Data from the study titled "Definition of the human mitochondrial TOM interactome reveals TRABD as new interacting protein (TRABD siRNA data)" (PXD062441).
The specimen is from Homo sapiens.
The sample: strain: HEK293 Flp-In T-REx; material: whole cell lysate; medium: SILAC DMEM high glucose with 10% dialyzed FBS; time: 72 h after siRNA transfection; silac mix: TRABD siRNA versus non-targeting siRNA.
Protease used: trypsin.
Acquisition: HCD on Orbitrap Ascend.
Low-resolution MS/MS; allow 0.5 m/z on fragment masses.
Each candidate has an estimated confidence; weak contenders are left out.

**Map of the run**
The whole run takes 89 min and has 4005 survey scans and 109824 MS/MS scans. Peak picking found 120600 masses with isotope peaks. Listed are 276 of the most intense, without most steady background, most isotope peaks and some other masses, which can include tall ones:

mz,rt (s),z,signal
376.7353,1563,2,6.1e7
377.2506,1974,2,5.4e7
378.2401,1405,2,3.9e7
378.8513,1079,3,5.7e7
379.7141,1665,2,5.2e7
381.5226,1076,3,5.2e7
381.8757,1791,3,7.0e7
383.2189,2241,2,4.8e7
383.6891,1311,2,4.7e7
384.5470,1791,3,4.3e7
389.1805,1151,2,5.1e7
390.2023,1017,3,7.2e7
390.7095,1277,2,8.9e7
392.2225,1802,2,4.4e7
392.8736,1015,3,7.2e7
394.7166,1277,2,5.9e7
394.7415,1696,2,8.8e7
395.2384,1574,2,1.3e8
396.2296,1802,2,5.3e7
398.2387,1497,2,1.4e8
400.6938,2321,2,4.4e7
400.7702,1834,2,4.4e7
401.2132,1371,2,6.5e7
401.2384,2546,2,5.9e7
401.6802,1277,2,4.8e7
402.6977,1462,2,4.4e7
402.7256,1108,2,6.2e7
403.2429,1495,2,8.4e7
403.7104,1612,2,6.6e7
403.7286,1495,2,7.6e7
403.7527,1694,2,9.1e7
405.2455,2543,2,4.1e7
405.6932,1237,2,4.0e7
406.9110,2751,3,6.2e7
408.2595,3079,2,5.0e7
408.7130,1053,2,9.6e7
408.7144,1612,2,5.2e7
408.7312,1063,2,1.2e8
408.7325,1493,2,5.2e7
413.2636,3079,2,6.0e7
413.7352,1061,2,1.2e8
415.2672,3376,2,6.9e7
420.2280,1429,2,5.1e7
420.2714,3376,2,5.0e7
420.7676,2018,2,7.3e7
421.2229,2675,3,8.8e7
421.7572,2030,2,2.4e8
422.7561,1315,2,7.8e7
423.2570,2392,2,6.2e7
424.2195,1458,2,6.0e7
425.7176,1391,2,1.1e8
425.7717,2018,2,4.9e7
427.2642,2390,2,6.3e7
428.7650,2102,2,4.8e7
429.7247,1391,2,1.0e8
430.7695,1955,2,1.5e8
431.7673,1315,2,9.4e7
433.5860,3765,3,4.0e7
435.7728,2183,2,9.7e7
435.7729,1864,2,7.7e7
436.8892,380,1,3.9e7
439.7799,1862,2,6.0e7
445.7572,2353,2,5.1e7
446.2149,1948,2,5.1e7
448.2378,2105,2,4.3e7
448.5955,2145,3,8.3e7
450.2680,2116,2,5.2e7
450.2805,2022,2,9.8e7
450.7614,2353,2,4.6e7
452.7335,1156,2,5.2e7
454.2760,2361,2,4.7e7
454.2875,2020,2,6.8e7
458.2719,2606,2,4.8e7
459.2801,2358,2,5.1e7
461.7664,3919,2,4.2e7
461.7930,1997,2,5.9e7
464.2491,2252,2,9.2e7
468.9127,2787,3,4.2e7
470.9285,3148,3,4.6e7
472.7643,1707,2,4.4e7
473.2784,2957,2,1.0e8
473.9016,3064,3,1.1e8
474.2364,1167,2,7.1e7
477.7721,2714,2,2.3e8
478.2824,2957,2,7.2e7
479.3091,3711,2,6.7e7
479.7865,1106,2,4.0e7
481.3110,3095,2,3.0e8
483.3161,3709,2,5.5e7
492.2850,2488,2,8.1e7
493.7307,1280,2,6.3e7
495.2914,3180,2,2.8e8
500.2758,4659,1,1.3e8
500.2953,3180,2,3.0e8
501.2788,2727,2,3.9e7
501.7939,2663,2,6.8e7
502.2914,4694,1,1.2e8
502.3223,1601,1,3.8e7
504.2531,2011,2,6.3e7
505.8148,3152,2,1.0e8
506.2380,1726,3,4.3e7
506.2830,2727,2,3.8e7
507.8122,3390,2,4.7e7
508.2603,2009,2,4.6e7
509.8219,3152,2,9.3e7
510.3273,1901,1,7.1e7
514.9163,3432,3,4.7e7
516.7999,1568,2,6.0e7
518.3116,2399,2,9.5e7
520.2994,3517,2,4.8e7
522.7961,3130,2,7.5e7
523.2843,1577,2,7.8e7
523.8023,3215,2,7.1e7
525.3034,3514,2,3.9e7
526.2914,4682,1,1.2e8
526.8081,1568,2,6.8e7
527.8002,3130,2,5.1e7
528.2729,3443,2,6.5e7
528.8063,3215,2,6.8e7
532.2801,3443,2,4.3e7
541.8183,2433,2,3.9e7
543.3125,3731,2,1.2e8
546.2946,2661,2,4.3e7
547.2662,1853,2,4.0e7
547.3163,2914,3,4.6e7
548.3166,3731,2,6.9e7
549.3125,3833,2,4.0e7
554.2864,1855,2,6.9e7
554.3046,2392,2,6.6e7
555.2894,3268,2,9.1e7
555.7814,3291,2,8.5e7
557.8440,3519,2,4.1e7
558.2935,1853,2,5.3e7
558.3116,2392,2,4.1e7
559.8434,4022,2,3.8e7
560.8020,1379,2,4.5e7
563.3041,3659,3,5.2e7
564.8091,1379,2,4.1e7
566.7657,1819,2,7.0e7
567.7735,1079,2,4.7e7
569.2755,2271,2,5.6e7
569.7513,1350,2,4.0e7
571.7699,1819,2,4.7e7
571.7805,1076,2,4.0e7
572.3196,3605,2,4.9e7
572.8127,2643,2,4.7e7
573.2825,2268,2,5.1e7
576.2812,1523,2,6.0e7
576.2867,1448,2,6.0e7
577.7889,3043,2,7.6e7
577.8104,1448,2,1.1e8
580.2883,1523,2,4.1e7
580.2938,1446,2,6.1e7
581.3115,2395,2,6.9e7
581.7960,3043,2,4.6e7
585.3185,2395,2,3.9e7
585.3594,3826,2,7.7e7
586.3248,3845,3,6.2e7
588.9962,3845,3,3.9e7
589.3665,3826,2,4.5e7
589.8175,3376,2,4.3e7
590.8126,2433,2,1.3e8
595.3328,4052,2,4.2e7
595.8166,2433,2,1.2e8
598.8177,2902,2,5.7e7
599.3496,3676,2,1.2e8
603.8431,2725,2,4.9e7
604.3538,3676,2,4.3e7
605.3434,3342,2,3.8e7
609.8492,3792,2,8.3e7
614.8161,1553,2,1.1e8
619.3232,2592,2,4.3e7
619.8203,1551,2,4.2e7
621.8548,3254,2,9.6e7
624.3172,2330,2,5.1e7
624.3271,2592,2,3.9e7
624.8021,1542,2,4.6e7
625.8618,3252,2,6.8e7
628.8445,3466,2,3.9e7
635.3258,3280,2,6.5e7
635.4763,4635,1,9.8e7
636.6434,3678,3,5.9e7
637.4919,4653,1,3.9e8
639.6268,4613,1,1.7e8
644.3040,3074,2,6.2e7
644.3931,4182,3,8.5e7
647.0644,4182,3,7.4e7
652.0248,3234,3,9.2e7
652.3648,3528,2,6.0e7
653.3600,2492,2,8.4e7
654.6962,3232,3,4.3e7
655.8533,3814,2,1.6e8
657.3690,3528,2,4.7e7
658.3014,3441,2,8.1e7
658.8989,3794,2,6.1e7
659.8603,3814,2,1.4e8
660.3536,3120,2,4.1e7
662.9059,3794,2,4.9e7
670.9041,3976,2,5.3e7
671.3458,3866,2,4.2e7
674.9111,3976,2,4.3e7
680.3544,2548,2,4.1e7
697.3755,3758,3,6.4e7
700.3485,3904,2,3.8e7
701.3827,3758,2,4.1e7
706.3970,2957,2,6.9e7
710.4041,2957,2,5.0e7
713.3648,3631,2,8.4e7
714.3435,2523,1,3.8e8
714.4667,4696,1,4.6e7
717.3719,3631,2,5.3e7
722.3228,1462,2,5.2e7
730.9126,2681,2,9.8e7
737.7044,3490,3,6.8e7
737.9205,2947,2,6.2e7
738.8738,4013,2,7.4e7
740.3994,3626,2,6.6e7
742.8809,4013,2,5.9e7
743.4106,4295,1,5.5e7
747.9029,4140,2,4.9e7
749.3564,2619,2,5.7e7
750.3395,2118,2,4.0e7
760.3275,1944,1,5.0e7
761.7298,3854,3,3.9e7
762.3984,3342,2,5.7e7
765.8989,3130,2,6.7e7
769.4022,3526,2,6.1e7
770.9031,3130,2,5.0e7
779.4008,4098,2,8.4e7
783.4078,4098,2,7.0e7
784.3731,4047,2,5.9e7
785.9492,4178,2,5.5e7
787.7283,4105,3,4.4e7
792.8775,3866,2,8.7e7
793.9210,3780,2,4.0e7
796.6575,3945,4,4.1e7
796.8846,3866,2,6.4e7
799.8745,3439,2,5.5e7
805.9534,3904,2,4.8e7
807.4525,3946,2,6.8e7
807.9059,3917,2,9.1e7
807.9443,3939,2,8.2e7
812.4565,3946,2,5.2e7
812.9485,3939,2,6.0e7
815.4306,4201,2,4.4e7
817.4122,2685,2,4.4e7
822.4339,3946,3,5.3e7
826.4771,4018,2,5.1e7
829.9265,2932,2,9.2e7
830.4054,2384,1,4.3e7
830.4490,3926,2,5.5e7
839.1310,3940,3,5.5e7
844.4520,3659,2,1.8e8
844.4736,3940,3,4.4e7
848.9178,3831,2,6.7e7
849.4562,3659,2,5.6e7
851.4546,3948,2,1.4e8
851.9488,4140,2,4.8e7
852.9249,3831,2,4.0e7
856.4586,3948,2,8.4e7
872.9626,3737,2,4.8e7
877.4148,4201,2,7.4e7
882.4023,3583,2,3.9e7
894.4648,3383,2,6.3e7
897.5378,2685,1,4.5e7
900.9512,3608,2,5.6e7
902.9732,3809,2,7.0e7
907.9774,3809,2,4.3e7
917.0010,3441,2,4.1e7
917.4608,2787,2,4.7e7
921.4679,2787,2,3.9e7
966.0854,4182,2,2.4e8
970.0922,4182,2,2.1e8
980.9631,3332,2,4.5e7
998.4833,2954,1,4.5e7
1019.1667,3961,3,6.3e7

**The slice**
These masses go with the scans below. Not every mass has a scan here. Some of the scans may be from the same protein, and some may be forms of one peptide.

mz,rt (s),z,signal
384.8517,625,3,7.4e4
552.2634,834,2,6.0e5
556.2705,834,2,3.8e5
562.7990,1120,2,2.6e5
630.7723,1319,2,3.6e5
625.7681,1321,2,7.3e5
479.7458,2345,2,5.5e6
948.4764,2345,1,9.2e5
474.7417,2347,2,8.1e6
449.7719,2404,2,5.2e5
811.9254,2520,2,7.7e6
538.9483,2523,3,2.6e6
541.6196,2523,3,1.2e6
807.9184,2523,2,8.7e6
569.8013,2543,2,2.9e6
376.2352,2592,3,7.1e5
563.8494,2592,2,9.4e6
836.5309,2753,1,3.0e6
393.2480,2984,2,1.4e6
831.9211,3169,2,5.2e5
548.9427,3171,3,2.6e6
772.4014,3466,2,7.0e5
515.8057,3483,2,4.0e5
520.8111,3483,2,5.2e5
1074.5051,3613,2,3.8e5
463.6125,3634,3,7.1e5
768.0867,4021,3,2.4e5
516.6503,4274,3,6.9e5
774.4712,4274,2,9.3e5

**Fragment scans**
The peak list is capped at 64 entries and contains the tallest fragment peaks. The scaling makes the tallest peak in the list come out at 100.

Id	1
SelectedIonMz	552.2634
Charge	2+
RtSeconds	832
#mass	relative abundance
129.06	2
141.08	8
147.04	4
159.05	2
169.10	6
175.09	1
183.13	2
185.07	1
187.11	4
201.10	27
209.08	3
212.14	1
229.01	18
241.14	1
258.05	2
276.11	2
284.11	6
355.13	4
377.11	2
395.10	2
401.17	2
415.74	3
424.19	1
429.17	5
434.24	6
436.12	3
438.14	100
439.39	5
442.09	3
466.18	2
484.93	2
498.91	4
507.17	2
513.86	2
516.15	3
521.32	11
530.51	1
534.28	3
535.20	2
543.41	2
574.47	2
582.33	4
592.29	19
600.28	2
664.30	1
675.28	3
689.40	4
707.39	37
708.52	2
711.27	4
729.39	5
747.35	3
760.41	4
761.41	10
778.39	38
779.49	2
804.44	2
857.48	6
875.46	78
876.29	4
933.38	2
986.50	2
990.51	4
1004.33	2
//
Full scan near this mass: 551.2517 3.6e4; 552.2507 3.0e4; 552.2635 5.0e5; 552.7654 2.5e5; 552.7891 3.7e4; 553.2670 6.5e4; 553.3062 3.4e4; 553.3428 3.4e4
Explained peaks: 438.14 = y9++, 875.46 = y9, 778.39 = y8, 707.39 = y7, 201.10 = a2, 592.29 = y6, 229.01 = b2, 521.32 = y5, 761.41 = y8-NH3, 434.24 = y4, 857.48 = y9-H2O, 876.29 = y9 iso1, 760.41 = y8-H2O, 147.04 = y1, 689.40 = y7-H2O, 779.49 = y8 iso1, 276.11 = y2, 708.52 = y7 iso1
Possible identities:
1. VEPADASGTEK (confidence 0.99)
Source protein: 4-trimethylaminobutyraldehyde dehydrogenase (ALDH9A1, P49189)

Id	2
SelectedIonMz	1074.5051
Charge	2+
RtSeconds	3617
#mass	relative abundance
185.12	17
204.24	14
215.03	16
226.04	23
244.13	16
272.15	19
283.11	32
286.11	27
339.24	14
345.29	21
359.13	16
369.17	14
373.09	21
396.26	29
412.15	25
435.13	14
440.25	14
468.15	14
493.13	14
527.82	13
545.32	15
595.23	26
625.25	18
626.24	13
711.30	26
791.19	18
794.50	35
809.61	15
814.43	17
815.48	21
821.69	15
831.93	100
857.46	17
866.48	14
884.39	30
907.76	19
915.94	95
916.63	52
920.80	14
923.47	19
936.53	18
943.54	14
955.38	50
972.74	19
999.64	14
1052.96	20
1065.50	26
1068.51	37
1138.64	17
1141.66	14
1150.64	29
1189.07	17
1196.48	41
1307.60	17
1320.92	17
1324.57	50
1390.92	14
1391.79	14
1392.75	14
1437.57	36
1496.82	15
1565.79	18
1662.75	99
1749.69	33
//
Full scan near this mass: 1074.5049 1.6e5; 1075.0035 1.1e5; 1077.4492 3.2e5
Explained peaks: 831.93 = y13++, 1662.75 = y13, 955.38 = y7, 1324.57 = y10, 1196.48 = y9, 1068.51 = y8, 1437.57 = y11, 1749.69 = y14, 884.39 = y6, 286.11 = b3, 1065.50 = p-H2O++, 595.23 = y4, 711.30 = b7, 272.15 = y2, 1565.79 = y12, 185.12 = y1, 1307.60 = y10-NH3, 215.03 = b2, 435.13 = y3, 468.15 = b5-H2O
Possible identities:
1. VDALSPQLQQLAC[Carbamidomethyl]EC[Carbamidomethyl]YSR[Label:13C(6)15N(4)] (confidence 0.99)
Source protein: Proline-, glutamic acid- and leucine-rich protein 1 (PELP1, Q8IZL8)

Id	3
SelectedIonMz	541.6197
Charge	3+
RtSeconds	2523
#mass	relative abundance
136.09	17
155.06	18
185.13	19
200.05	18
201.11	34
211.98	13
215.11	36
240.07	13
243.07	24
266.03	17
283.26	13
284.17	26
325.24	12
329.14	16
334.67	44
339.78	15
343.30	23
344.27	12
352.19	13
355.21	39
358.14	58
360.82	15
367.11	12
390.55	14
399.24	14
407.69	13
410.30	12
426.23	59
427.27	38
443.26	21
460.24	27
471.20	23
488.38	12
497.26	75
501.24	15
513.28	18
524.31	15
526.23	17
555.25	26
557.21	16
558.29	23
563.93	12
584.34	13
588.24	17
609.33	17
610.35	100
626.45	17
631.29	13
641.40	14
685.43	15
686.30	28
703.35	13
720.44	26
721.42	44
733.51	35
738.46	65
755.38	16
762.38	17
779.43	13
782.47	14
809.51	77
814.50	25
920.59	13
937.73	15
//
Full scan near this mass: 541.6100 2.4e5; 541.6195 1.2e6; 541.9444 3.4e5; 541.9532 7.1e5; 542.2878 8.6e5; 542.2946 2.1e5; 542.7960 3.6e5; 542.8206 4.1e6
Explained peaks: 610.35 = y6, 809.51 = y8, 497.26 = y5, 738.46 = y7, 426.23 = y4, 358.14 = b3, 355.21 = y3, 215.11 = a2, 686.30 = b6, 284.17 = y2, 243.07 = b2, 558.29 = b5, 471.20 = b4, 443.26 = b8++ or a4, 155.06 = y1, 755.38 = y14++, 407.69 = b7++, 563.93 = b10++
Possible identities:
1. IEDLSQQAQLAAAEK[Label:13C(6)15N(2)] (confidence 0.99)
Source protein: Nascent polypeptide-associated complex subunit alpha (NACA, Q13765)

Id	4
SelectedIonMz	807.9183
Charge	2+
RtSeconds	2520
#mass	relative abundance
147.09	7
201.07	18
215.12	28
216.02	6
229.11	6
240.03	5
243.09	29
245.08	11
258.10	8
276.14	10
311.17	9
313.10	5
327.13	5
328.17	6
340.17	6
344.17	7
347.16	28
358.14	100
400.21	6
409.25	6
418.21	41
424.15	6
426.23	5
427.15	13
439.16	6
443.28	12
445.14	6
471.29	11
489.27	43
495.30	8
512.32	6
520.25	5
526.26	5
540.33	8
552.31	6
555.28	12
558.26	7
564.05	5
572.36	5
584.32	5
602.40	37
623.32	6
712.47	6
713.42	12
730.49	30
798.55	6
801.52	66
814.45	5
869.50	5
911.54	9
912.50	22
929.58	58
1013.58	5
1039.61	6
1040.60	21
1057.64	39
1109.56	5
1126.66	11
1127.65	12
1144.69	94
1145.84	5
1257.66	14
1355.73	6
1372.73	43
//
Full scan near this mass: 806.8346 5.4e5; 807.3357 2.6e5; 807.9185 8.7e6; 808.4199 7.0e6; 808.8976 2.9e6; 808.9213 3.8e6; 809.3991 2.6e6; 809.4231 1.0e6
Compared with scan 3, this peptide measures about 8.02 Da lighter. Shared peaks include that scan's b2, b3, b4 and b5. Moved by the same mass: that scan's y1 to 147.09, y2 to 276.14, y3 to 347.16, y4 to 418.21, y5 to 489.27.
Explained peaks: 358.14 = b3, 1144.69 = y11, 801.52 = y8, 929.58 = y9, 489.27 = y5, 1372.73 = y13, 418.21 = y4, 1057.64 = y10, 602.40 = y6, 730.49 = y7, 243.09 = b2, 215.12 = a2, 347.16 = y3, 912.50 = y9-NH3, 1040.60 = y10-NH3, 1257.66 = y12, 443.28 = a4, 1127.65 = y11-NH3, 713.42 = y7-NH3, 471.29 = b4, 1126.66 = b10, 276.14 = y2, 911.54 = y9-H2O, 258.10 = y2-H2O, 540.33 = b5-H2O, 558.26 = b5, 147.09 = y1, 712.47 = y7-H2O, 400.21 = y4-H2O, 1039.61 = y10-H2O, 1355.73 = y13-NH3, 340.17 = b3-H2O, 1145.84 = y11 iso1, 584.32 = y6-H2O, 814.45 = b7, 1109.56 = b10-NH3, 1013.58 = b9
Possible identities:
1. IEDLSQQAQLAAAEK (confidence 0.99)
Source protein: Nascent polypeptide-associated complex subunit alpha (NACA, Q13765)

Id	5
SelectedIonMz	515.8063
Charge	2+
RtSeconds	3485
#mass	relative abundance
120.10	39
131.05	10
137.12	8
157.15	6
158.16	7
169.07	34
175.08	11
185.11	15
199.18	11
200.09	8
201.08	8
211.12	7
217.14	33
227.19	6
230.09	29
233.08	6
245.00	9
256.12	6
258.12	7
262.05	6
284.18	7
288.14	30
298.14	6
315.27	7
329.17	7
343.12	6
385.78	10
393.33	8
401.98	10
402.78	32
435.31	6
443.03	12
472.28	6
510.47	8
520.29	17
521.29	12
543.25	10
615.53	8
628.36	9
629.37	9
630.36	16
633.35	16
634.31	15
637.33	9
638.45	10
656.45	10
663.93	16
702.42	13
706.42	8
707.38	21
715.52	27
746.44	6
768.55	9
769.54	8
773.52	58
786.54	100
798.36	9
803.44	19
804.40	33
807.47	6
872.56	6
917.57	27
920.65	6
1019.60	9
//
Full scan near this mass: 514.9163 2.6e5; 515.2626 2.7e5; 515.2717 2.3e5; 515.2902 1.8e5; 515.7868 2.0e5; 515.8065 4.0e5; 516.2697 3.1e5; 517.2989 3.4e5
Explained peaks: 786.54 = y7, 217.14 = a2, 288.14 = y2 or a3, 917.57 = y8, 715.52 = y6, 630.36 = b6, 175.08 = y1, 628.36 = y5, 768.55 = y7-H2O, 158.16 = y1-NH3, 258.12 = y4++, 157.15 = y1-H2O, 298.14 = b3-H2O, 227.19 = b2-H2O
Possible identities:
1. IMASLNLLR (confidence 0.99)
Source protein: Glomulin (GLMN, Q92990)

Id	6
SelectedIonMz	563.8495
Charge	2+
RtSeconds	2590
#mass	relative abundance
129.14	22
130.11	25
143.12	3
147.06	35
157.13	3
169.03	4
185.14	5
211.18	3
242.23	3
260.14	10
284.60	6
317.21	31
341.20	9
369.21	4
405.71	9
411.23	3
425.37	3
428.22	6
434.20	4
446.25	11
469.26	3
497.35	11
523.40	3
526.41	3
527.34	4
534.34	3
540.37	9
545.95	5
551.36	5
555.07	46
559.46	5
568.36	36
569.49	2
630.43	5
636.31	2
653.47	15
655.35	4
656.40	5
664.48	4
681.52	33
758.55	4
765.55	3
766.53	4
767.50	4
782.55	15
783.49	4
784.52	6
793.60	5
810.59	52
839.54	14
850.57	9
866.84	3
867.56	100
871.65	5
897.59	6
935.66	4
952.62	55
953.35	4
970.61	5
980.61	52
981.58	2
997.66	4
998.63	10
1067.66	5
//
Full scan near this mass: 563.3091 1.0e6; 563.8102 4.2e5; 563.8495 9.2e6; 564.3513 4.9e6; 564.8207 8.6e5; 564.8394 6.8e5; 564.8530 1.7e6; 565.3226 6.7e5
Explained peaks: 867.56 = b8, 952.62 = a9 or y9-H2O, 980.61 = b9, 810.59 = b7, 555.07 = p-H2O++, 568.36 = b5, 147.06 = y1, 681.52 = b6, 317.21 = y3, 130.11 = y1-NH3, 129.14 = a1 or y1-H2O, 653.47 = a6, 782.55 = a7, 839.54 = a8, 497.35 = b4, 446.25 = y4, 260.14 = y2, 341.20 = a3 or b6++, 405.71 = b7++, 850.57 = b8-NH3, 540.37 = a5, 428.22 = y4-H2O, 630.43 = y6, 559.46 = y5, 871.65 = y8, 551.36 = b5-NH3, 970.61 = y9, 369.21 = b3, 758.55 = y7, 664.48 = b6-NH3, 242.23 = y2-H2O, 469.26 = a4, 981.58 = b9 iso1, 569.49 = b5 iso1
Possible identities:
1. RVLQALEGLK (confidence 0.99)
Source protein: Small ribosomal subunit protein eS19 (RPS19, P39019)

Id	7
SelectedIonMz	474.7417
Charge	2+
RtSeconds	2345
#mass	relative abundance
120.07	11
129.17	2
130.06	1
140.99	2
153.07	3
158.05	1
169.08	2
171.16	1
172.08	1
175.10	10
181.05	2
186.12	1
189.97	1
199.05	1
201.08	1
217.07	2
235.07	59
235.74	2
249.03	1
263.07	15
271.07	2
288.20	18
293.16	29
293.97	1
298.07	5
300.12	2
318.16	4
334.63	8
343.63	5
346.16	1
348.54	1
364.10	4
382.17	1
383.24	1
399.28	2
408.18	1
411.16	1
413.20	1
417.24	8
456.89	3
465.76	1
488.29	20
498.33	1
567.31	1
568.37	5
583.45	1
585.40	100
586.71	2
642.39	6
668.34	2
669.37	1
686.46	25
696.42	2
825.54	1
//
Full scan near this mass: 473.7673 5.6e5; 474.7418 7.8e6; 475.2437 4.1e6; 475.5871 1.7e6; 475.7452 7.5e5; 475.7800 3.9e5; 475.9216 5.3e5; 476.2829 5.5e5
Explained peaks: 585.40 = y5, 235.07 = a2, 293.16 = y5++, 686.46 = y6, 488.29 = y4, 288.20 = y2, 263.07 = b2, 120.07 = imm. F, 175.10 = y1, 417.24 = y3, 334.63 = y6-H2O++, 568.37 = y5-NH3, 343.63 = y6++, 364.10 = b3
Possible identities:
1. DFTPAELR (confidence 0.99)
Source protein: Membrane-associated progesterone receptor component 1 (PGRMC1, O00264)

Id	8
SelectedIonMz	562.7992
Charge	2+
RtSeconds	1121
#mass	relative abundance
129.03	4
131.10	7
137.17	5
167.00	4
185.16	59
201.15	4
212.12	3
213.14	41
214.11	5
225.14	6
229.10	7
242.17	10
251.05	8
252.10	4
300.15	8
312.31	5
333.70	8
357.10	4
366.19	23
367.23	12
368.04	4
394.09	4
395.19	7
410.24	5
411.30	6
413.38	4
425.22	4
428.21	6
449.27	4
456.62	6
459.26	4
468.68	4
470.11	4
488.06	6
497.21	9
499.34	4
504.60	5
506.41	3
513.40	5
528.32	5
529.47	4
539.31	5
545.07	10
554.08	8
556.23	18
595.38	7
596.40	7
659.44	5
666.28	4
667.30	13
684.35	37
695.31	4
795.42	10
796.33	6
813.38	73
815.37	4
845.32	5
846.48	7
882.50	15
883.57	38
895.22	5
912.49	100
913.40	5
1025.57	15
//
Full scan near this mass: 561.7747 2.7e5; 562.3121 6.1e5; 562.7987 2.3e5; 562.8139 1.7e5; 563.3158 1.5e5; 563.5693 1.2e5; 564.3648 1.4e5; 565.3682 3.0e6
Explained peaks: 912.49 = y7, 813.38 = y6, 185.16 = y1 or a2, 213.14 = b2, 684.35 = y5, 556.23 = y4, 1025.57 = y8, 667.30 = y5-NH3, 795.42 = y6-H2O, 300.15 = y2, 428.21 = y3, 539.31 = y4-NH3, 410.24 = y3-H2O, 913.40 = y7 iso1, 312.31 = b3, 666.28 = y5-H2O
Possible identities:
1. VLVEQQQDR[Label:13C(6)15N(4)] (confidence 0.99)
Source protein: Protein DDI1 homolog 2 (DDI2, Q5TDH0)

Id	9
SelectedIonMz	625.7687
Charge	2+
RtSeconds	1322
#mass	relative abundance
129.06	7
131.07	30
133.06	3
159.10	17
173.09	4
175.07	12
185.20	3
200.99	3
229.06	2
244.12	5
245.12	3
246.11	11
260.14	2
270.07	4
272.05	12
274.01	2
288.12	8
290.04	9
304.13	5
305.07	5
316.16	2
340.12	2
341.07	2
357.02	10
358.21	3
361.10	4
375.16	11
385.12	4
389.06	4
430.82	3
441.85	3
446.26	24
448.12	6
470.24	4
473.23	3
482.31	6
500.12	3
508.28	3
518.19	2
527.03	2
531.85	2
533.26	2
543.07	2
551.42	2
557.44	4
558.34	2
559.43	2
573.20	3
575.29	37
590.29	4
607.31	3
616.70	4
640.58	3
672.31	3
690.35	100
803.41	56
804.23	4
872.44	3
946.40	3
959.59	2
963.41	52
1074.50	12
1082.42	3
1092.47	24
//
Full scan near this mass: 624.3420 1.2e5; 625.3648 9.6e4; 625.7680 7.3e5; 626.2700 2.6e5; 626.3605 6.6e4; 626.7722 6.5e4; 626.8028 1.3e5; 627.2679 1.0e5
Explained peaks: 690.35 = y6, 803.41 = y7, 963.41 = y8, 575.29 = y5, 131.07 = a2, 446.26 = y4, 1092.47 = y9, 159.10 = b2, 175.07 = y1, 1074.50 = y9-H2O, 375.16 = y3, 288.12 = b3, 448.12 = b4, 482.31 = y8++, 304.13 = y2, 270.07 = b3-H2O, 804.23 = y7 iso1, 946.40 = y8-NH3, 672.31 = y6-H2O, 533.26 = a5, 260.14 = a3
Possible identities:
1. SAEC[Carbamidomethyl]IDEAAER (confidence 0.99)
Source protein: Xaa-Arg dipeptidase (PM20D2, Q8IYS1)

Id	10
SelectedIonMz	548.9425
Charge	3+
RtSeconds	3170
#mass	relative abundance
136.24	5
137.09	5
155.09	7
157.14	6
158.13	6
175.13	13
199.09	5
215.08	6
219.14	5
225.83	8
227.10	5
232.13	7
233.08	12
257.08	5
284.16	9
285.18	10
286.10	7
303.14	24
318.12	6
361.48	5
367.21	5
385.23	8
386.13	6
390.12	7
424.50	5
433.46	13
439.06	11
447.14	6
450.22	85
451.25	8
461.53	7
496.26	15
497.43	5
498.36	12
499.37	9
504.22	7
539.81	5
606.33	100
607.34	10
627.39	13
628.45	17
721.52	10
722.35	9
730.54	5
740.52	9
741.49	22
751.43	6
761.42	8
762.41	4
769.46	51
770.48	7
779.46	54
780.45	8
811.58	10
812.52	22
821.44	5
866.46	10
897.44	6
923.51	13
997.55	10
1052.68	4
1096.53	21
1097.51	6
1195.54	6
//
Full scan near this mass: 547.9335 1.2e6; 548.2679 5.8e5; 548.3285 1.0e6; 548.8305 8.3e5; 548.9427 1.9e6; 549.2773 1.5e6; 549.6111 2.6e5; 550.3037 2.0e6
Explained peaks: 606.33 = y6, 450.22 = y4, 779.46 = b7, 769.46 = y7, 303.14 = y3, 1096.53 = b10, 496.26 = b4, 175.13 = y1, 923.51 = y9, 866.46 = y8, 607.34 = y6 iso1, 285.18 = y3-H2O, 761.42 = b7-H2O, 780.45 = b7 iso1, 451.25 = y4 iso1, 385.23 = y7++, 390.12 = b7++, 770.48 = y7 iso1, 232.13 = y2, 158.13 = y1-NH3, 1195.54 = b11, 215.08 = y2-NH3, 157.14 = y1-H2O, 1097.51 = b10 iso1, 539.81 = b10-H2O++, 497.43 = b4 iso1, 762.41 = b7-H2O iso1
Possible identities:
1. KFYGPEGPYGVFAGR (confidence 0.99)
Source protein: Membrane-associated progesterone receptor component 1 (PGRMC1, O00264)

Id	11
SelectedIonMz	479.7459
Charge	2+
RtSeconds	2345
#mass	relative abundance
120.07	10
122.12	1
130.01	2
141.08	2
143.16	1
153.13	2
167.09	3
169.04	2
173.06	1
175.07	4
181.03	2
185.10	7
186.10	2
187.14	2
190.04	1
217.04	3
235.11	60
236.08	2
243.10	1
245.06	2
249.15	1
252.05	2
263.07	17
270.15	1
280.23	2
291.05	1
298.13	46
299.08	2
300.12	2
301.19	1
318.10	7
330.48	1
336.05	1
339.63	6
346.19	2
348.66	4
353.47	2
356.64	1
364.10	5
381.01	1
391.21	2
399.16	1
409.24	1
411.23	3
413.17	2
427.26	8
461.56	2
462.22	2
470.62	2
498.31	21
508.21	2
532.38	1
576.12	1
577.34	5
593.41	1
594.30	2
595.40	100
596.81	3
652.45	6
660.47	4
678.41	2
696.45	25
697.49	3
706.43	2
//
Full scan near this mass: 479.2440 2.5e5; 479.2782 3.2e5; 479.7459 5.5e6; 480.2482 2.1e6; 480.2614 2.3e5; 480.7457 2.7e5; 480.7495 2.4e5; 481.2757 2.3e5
Relative to scan 7, the neutral mass is about 10.01 Da heavier. Recurring here: that scan's b2 and b3. Moved by the same mass: scan 7's y1 to 185.10, y2 to 298.13, y3 to 427.26, y4 to 498.31, y5 to 595.40.
Explained peaks: 595.40 = y5, 235.11 = a2, 298.13 = y2, 696.45 = y6, 498.31 = y4, 263.07 = b2, 120.07 = imm. F, 427.26 = y3, 185.10 = y1, 577.34 = y5-H2O, 364.10 = b3, 348.66 = y6++, 167.09 = y1-H2O, 697.49 = y6 iso1, 280.23 = y2-H2O, 678.41 = y6-H2O
Possible identities:
1. DFTPAELR[Label:13C(6)15N(4)] (confidence 0.99)
Source protein: Membrane-associated progesterone receptor component 1 (PGRMC1, O00264)

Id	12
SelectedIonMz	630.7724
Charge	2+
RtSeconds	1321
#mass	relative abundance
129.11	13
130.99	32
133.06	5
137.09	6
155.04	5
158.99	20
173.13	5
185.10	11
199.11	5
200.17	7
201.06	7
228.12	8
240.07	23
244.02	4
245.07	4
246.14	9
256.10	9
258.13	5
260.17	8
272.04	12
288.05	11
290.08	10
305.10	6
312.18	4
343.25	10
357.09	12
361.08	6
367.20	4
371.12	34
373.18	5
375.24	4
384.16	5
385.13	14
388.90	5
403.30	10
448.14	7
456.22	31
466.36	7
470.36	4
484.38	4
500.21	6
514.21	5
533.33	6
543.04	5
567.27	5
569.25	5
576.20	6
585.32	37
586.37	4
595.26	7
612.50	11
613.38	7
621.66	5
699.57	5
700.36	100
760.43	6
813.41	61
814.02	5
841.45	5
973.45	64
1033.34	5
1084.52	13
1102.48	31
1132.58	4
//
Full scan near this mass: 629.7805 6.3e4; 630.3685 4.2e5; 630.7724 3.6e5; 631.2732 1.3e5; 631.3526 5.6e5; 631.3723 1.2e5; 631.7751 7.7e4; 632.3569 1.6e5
Compared with scan 9, this peptide measures about 10.01 Da heavier. Shared peaks include scan 9's b2, b3 and b4. Shifted by that mass: that scan's y1 to 185.10, y3 to 385.13, y4 to 456.22, y5 to 585.32, y6 to 700.36.
Explained peaks: 700.36 = y6, 973.45 = y8, 813.41 = y7, 585.32 = y5, 130.99 = a2, 1102.48 = y9, 456.22 = y4, 158.99 = b2, 385.13 = y3, 1084.52 = y9-H2O, 185.10 = y1, 288.05 = b3, 260.17 = a3, 448.14 = b4, 567.27 = y5-H2O, 367.20 = y3-H2O, 586.37 = y5 iso1
Possible identities:
1. SAEC[Carbamidomethyl]IDEAAER[Label:13C(6)15N(4)] (confidence 0.99)
Source protein: Xaa-Arg dipeptidase (PM20D2, Q8IYS1)

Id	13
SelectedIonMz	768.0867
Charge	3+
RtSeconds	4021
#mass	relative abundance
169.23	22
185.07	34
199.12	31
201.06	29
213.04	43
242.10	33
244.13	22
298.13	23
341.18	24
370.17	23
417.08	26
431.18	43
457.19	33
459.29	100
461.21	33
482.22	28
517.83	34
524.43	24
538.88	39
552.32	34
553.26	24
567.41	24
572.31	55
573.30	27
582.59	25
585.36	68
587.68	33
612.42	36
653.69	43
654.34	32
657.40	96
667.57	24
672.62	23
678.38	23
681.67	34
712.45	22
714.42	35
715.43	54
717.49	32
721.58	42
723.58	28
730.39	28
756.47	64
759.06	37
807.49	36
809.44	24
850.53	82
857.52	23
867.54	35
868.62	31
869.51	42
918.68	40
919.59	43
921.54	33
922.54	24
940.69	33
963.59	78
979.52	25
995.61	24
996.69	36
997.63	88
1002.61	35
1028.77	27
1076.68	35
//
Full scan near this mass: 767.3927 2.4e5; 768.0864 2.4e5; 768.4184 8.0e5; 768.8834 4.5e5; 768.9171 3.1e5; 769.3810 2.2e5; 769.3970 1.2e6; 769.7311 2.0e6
Explained peaks: 657.40 = y6, 997.63 = y10, 756.47 = y7, 653.69 = b14++, 869.51 = y8, 807.49 = b9, 517.83 = b11++, 185.07 = y1, 457.19 = y4, 940.69 = y9, 921.54 = b10, 717.49 = b16++, 730.39 = y23+++, 582.59 = y12-H2O++, 979.52 = y10-H2O, 370.17 = y3
Possible identities:
1. LHGSVGGAQNLSALGALVSLSNAR[Label:13C(6)15N(4)] (confidence 0.90)
Source protein: Proline-, glutamic acid- and leucine-rich protein 1 (PELP1, Q8IZL8)

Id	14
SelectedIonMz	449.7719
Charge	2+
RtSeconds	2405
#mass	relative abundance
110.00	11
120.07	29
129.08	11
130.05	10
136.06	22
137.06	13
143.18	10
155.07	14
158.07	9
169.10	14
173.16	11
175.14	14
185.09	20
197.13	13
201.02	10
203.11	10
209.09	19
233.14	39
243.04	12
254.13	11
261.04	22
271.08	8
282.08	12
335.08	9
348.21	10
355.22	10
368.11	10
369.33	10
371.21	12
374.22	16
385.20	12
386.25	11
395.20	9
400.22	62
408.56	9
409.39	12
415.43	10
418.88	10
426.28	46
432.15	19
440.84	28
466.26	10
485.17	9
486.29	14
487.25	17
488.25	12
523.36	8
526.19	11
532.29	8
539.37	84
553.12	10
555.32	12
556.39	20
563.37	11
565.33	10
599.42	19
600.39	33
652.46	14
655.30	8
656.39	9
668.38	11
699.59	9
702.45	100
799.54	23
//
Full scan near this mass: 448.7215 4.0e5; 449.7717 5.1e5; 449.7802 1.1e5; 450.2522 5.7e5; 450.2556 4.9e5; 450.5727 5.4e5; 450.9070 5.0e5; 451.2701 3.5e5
Explained peaks: 702.45 = y6, 539.37 = y5, 400.22 = y7++, 426.28 = y4, 440.84 = p-H2O++, 799.54 = y7, 136.06 = imm. Y, 185.09 = y1, 169.10 = a2, 197.13 = b2, 355.22 = y3
Possible identities:
1. VPYLAVAR[Label:13C(6)15N(4)] (confidence 0.99)
Source protein: DNA ligase 1 (LIG1, P18858)

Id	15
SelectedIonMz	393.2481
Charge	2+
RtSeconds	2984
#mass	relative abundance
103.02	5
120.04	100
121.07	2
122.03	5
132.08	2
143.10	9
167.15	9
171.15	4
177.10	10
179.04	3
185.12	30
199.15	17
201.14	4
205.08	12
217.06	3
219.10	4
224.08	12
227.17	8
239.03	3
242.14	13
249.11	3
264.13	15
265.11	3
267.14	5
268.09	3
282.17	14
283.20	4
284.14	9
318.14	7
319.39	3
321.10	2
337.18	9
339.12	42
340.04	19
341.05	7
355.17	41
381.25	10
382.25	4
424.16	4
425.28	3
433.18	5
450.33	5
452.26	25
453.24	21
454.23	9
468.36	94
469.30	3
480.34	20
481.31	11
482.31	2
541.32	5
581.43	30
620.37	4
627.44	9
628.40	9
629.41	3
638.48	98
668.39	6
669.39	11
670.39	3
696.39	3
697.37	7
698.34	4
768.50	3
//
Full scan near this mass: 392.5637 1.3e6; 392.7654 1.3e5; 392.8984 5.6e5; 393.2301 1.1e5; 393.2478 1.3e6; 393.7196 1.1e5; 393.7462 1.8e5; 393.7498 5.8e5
Explained peaks: 638.48 = y6, 468.36 = y4, 355.17 = y3, 581.43 = y5, 185.12 = y1, 242.14 = y2, 205.08 = b2, 224.08 = y2-H2O, 177.10 = a2, 167.15 = y1-H2O, 337.18 = y3-H2O, 318.14 = b3, 450.33 = y4-H2O, 620.37 = y6-H2O, 469.30 = y4 iso1
Possible identities:
1. FGILIGR[Label:13C(6)15N(4)] (confidence 0.99)
Source protein: Proline-, glutamic acid- and leucine-rich protein 1 (PELP1, Q8IZL8)

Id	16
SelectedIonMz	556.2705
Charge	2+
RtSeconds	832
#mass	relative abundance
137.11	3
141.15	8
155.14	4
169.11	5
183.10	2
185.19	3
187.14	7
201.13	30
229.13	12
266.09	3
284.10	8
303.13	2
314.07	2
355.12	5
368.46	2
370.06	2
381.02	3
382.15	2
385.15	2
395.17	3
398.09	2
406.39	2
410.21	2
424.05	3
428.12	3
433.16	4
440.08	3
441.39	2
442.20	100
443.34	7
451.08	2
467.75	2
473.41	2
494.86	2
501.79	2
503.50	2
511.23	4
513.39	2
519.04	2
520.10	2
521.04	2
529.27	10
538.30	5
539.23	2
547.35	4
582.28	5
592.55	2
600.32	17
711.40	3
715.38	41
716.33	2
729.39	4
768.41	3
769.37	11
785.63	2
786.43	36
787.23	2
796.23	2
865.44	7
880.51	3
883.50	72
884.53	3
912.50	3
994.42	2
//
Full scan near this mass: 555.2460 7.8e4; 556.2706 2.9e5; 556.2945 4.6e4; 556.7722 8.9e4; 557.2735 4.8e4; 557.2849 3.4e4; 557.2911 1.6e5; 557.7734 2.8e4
Relative to scan 1, this peptide measures about 8.01 Da heavier. The peaks in common include scan 1's b2. Moved by the same mass: scan 1's y1 to 155.14, y2 to 284.10, y4 to 442.20, y5 to 529.27, y6 to 600.32.
Explained peaks: 442.20 = y4, 883.50 = y9, 715.38 = y7, 786.43 = y8, 201.13 = a2, 600.32 = y6, 229.13 = b2, 769.37 = y8-NH3, 529.27 = y5, 284.10 = y2, 865.44 = y9-H2O, 443.34 = y4 iso1, 582.28 = y6-H2O, 155.14 = y1, 547.35 = p-H2O++, 511.23 = y5-H2O, 266.09 = y2-H2O, 768.41 = y8-H2O, 137.11 = y1-H2O, 884.53 = y9 iso1, 994.42 = y10-H2O, 716.33 = y7 iso1
Possible identities:
1. VEPADASGTEK[Label:13C(6)15N(2)] (confidence 0.99)
Source protein: 4-trimethylaminobutyraldehyde dehydrogenase (ALDH9A1, P49189)

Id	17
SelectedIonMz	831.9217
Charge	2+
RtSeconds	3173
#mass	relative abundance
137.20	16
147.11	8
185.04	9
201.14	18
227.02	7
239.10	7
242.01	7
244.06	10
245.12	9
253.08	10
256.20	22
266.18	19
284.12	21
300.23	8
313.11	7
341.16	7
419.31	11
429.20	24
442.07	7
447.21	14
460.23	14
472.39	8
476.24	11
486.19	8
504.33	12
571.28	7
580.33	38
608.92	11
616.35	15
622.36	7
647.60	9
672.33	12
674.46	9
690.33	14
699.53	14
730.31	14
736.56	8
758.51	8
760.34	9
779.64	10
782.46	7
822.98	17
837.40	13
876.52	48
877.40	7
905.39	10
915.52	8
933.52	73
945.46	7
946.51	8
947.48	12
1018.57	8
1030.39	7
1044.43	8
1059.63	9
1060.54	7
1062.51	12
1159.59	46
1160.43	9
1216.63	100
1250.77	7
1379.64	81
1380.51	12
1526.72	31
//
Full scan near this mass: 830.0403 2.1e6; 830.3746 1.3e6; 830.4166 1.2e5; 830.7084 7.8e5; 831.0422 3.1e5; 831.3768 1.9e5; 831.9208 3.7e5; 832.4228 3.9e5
Explained peaks: 1216.63 = y12, 1379.64 = y13, 933.52 = y9, 876.52 = y8, 1159.59 = y11, 580.33 = y11++, 1526.72 = y14, 429.20 = b3-H2O, 256.20 = a2, 284.12 = b2, 266.18 = b2-H2O, 822.98 = p-H2O++, 616.35 = y6, 690.33 = y13++, 447.21 = b3, 460.23 = y4, 730.31 = b6, 1062.51 = y10, 504.33 = b4, 1380.51 = y13 iso1, 419.31 = a3, 608.92 = y12++, 476.24 = a4, 1160.43 = y11 iso1, 185.04 = y1, 1044.43 = y10-H2O, 486.19 = b4-H2O, 915.52 = y9-H2O, 571.28 = y11-H2O++, 1030.39 = b9-NH3, 242.01 = y2, 313.11 = y3, 877.40 = y8 iso1
Possible identities:
1. K[Label:13C(6)15N(2)]FYGPEGPYGVFAGR[Label:13C(6)15N(4)] (confidence 0.99)
Source protein: Membrane-associated progesterone receptor component 1 (PGRMC1, O00264)

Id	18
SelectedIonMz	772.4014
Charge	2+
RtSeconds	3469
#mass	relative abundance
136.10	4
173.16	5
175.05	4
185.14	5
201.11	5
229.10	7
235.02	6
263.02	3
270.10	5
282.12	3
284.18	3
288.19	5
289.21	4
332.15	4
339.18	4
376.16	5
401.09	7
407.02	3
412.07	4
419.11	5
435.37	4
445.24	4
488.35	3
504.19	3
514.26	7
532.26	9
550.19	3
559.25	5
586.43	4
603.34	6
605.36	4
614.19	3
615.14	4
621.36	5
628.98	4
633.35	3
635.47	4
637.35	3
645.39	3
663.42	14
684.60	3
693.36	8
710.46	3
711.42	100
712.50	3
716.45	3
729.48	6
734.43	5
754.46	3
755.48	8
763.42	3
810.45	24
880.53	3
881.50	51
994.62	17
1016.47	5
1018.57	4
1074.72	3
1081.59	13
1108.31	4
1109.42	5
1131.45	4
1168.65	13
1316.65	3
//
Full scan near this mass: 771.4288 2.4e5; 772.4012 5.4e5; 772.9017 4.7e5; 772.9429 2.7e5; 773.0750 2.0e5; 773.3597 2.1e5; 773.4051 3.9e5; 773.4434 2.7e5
Explained peaks: 711.42 = y7, 881.50 = y9, 810.45 = y8, 994.62 = y10, 663.42 = b6, 1081.59 = y11, 1168.65 = y12, 532.26 = b5-H2O, 693.36 = y7-H2O, 229.10 = b2, 201.11 = a2, 734.43 = b7, 376.16 = b3, 185.14 = y1, 445.24 = b4-H2O, 550.19 = b5, 282.12 = y2, 712.50 = y7 iso1, 716.45 = b7-H2O, 763.42 = p-H2O++, 645.39 = b6-H2O
Possible identities:
1. IDFSSIAVPGTSSPR[Label:13C(6)15N(4)] (confidence 0.99)
Source protein: Protein DDI1 homolog 2 (DDI2, Q5TDH0)

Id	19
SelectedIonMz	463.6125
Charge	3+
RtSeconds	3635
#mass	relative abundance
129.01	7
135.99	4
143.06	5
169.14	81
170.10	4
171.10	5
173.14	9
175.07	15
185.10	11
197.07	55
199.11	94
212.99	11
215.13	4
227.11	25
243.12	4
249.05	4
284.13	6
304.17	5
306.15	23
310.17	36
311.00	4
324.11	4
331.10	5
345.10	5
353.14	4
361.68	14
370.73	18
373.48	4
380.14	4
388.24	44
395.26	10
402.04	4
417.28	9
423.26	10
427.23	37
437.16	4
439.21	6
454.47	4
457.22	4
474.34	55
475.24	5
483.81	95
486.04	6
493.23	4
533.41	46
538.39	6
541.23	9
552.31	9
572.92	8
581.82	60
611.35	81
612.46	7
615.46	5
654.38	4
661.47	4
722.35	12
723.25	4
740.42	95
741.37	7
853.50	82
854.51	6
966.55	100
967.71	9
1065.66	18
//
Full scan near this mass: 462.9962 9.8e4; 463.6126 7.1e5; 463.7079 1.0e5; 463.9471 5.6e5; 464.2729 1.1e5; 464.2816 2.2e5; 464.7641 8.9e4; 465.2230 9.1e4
Explained peaks: 966.55 = y8, 740.42 = y6, 483.81 = y8++, 199.11 = a2, 853.50 = y7, 611.35 = y5, 581.82 = y10++, 474.34 = y4, 533.41 = y9++, 388.24 = y10+++, 427.23 = y7++, 227.11 = b2, 306.15 = y5++ or b3-H2O, 1065.66 = y9, 370.73 = y6++, 175.07 = y1, 361.68 = y6-H2O++, 722.35 = y6-H2O, 423.26 = b4, 395.26 = a4, 967.71 = y8 iso1, 417.28 = y3, 572.92 = y10-H2O++, 741.37 = y6 iso1, 612.46 = y5 iso1, 854.51 = y7 iso1, 475.24 = y4 iso1, 304.17 = y2, 324.11 = b3, 723.25 = y6-H2O iso1, 457.22 = y4-NH3
Possible identities:
1. IIPVLLEHGLER (confidence 0.99)
Source protein: DNA ligase 1 (LIG1, P18858)

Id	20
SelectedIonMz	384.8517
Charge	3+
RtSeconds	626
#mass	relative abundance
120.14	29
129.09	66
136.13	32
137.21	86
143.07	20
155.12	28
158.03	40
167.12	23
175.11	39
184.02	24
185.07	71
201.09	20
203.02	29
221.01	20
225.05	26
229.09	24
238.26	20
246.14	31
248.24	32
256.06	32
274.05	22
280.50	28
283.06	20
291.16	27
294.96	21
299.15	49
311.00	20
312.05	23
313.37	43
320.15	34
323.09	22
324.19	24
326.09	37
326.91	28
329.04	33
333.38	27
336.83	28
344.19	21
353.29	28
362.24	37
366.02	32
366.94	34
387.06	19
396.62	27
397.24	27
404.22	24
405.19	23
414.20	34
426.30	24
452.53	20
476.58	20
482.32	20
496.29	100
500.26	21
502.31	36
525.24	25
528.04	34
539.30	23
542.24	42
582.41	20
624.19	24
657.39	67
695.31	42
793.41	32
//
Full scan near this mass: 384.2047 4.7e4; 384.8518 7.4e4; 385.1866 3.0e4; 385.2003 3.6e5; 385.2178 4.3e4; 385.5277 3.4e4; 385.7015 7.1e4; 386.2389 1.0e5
Explained peaks: 496.29 = b4, 185.07 = y1, 657.39 = y6, 299.15 = y3, 542.24 = y5, 414.20 = y4, 329.04 = y6++, 793.41 = y7, 397.24 = y7++ or y4-NH3, 525.24 = y5-NH3, 167.12 = y1-H2O
Possible identities:
1. MVEK[Label:13C(6)15N(2)]DQDGGR[Label:13C(6)15N(4)] (confidence 0.99)
Source protein: Small ribosomal subunit protein eS19 (RPS19, P39019)

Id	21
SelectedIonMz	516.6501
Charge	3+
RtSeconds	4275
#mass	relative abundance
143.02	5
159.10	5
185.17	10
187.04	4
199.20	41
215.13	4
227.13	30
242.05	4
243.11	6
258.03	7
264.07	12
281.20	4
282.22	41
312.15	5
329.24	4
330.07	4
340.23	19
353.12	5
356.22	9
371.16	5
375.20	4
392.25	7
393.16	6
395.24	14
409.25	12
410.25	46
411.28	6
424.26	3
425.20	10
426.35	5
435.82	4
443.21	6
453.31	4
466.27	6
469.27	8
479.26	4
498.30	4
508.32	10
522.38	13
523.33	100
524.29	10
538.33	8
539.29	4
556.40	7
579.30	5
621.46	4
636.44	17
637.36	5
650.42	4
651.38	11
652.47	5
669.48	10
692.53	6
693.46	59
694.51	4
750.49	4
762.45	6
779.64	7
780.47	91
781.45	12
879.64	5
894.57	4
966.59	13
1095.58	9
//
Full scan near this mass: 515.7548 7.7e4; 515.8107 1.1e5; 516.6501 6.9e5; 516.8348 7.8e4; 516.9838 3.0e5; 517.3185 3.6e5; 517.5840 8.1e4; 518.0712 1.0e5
Explained peaks: 523.33 = y4, 780.47 = y7, 693.46 = y6, 410.25 = y3, 199.20 = a2, 282.22 = y2, 227.13 = b2, 340.23 = b3, 636.44 = y5, 966.59 = y9, 781.45 = y7 iso1, 651.38 = b6-H2O, 524.29 = y4 iso1, 185.17 = y1, 669.48 = b6, 1095.58 = y10, 392.25 = y3-H2O, 762.45 = y7-H2O, 411.28 = y3 iso1, 879.64 = y8, 637.36 = y5 iso1, 652.47 = b6-H2O iso1, 694.51 = y6 iso1, 894.57 = b9-H2O, 750.49 = b7-H2O, 453.31 = b4
Possible identities:
1. LLLLESVSGLLQPR[Label:13C(6)15N(4)] (confidence 0.99)
Source protein: Proline-, glutamic acid- and leucine-rich protein 1 (PELP1, Q8IZL8)

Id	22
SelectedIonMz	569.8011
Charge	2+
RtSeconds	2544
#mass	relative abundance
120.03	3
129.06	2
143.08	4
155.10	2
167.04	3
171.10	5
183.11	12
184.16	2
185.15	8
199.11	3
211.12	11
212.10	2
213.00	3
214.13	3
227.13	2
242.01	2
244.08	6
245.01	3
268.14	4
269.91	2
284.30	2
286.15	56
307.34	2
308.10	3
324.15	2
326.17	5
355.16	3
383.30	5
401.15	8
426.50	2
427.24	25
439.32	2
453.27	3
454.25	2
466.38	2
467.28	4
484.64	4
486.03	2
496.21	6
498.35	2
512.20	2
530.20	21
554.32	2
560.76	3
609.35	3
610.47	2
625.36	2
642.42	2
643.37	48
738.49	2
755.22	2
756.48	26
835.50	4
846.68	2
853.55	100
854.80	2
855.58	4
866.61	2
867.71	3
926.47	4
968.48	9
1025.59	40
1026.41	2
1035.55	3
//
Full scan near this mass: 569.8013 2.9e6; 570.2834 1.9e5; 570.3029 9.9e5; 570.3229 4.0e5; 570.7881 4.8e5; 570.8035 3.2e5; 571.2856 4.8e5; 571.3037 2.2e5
Explained peaks: 853.55 = y7, 286.15 = y2 or b3, 643.37 = y5, 1025.59 = y9, 756.48 = y6, 427.24 = y7++, 530.20 = y4, 968.48 = y8, 185.15 = y1, 401.15 = y3, 496.21 = b5, 171.10 = b2, 926.47 = a9, 143.08 = a2, 609.35 = b6, 355.16 = a4, 167.04 = y1-H2O, 1026.41 = y9 iso1, 625.36 = y5-H2O
Possible identities:
1. IGDPLLEDTR[Label:13C(6)15N(4)] (confidence 0.99)
Source protein: 4-trimethylaminobutyraldehyde dehydrogenase (ALDH9A1, P49189)

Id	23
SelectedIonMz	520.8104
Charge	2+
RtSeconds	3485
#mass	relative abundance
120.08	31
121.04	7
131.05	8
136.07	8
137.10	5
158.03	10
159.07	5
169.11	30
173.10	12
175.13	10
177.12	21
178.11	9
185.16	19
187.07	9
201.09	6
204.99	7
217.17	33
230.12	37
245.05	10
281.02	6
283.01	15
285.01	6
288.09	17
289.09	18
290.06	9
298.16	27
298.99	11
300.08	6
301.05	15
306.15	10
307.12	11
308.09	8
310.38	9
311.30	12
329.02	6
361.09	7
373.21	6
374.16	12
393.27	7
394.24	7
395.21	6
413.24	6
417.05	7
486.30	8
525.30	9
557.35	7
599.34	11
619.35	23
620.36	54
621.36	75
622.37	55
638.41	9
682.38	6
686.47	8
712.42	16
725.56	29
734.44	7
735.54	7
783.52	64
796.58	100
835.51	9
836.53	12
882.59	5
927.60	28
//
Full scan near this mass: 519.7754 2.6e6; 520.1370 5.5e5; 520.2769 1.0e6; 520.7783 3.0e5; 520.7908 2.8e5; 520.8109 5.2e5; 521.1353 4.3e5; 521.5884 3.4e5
Against scan 5, this peptide measures about 10.01 Da heavier. Shifted by that mass: that scan's y1 to 185.16, y5 to 638.41, y6 to 725.56, y7 to 796.58, y8 to 927.60.
Explained peaks: 796.58 = y7, 217.17 = a2, 725.56 = y6, 927.60 = y8, 298.16 = b3-H2O or y2, 185.16 = y1, 288.09 = a3, 245.05 = b2, 525.30 = y4, 638.41 = y5, 393.27 = y3-H2O
Possible identities:
1. IMASLNLLR[Label:13C(6)15N(4)] (confidence 0.99)
Source protein: Glomulin (GLMN, Q92990)

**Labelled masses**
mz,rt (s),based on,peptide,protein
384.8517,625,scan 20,MVEK[Label:13C(6)15N(2)]DQDGGR[Label:13C(6)15N(4)],RPS19
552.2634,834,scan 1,VEPADASGTEK,ALDH9A1
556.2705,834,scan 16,VEPADASGTEK[Label:13C(6)15N(2)],ALDH9A1
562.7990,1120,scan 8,VLVEQQQDR[Label:13C(6)15N(4)],DDI2
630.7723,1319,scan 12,SAEC[Carbamidomethyl]IDEAAER[Label:13C(6)15N(4)],PM20D2
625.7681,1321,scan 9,SAEC[Carbamidomethyl]IDEAAER,PM20D2
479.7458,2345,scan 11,DFTPAELR[Label:13C(6)15N(4)],PGRMC1
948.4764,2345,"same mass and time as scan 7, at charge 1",DFTPAELR,PGRMC1
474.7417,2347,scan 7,DFTPAELR,PGRMC1
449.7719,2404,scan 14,VPYLAVAR[Label:13C(6)15N(4)],LIG1
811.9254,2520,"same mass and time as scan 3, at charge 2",IEDLSQQAQLAAAEK[Label:13C(6)15N(2)],NACA
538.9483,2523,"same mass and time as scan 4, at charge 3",IEDLSQQAQLAAAEK,NACA
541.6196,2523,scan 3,IEDLSQQAQLAAAEK[Label:13C(6)15N(2)],NACA
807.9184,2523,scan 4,IEDLSQQAQLAAAEK,NACA
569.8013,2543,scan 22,IGDPLLEDTR[Label:13C(6)15N(4)],ALDH9A1
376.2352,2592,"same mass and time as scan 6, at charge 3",RVLQALEGLK,RPS19
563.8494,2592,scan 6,RVLQALEGLK,RPS19
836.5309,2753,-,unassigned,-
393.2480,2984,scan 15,FGILIGR[Label:13C(6)15N(4)],PELP1
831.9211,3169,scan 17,K[Label:13C(6)15N(2)]FYGPEGPYGVFAGR[Label:13C(6)15N(4)],PGRMC1
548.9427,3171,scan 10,KFYGPEGPYGVFAGR,PGRMC1
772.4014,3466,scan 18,IDFSSIAVPGTSSPR[Label:13C(6)15N(4)],DDI2
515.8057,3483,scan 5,IMASLNLLR,GLMN
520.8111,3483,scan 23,IMASLNLLR[Label:13C(6)15N(4)],GLMN
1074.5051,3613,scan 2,VDALSPQLQQLAC[Carbamidomethyl]EC[Carbamidomethyl]YSR[Label:13C(6)15N(4)],PELP1
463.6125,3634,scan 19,IIPVLLEHGLER,LIG1
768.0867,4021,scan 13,LHGSVGGAQNLSALGALVSLSNAR[Label:13C(6)15N(4)],PELP1
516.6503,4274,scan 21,LLLLESVSGLLQPR[Label:13C(6)15N(4)],PELP1
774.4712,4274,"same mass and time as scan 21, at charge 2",LLLLESVSGLLQPR[Label:13C(6)15N(4)],PELP1

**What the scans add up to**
- Scans 1, 16 and 22: 2 peptides of 4-trimethylaminobutyraldehyde dehydrogenase (ALDH9A1, P49189). These scans cover residues 20-30 and 317-326 of its 494 residues.
- Scans 2, 13, 15 and 21: 4 peptides of Proline-, glutamic acid- and leucine-rich protein 1 (PELP1, Q8IZL8). These scans cover residues 35-48, 75-98, 225-242 and 394-400 of its 1130 residues.
- Scans 6 and 20: 2 peptides of Small ribosomal subunit protein eS19 (RPS19, P39019). These scans cover residues 102-121 of its 145 residues.
- Scans 7, 10, 11 and 17: 2 peptides of Membrane-associated progesterone receptor component 1 (PGRMC1, O00264). These scans cover residues 72-79 and 105-119 of its 195 residues.
- Scans 8 and 18: 2 peptides of Protein DDI1 homolog 2 (DDI2, Q5TDH0). These scans cover residues 94-108 and 174-182 of its 399 residues.
- Scans 14 and 19: 2 peptides of DNA ligase 1 (LIG1, P18858). These scans cover residues 287-294 and 516-527 of its 919 residues.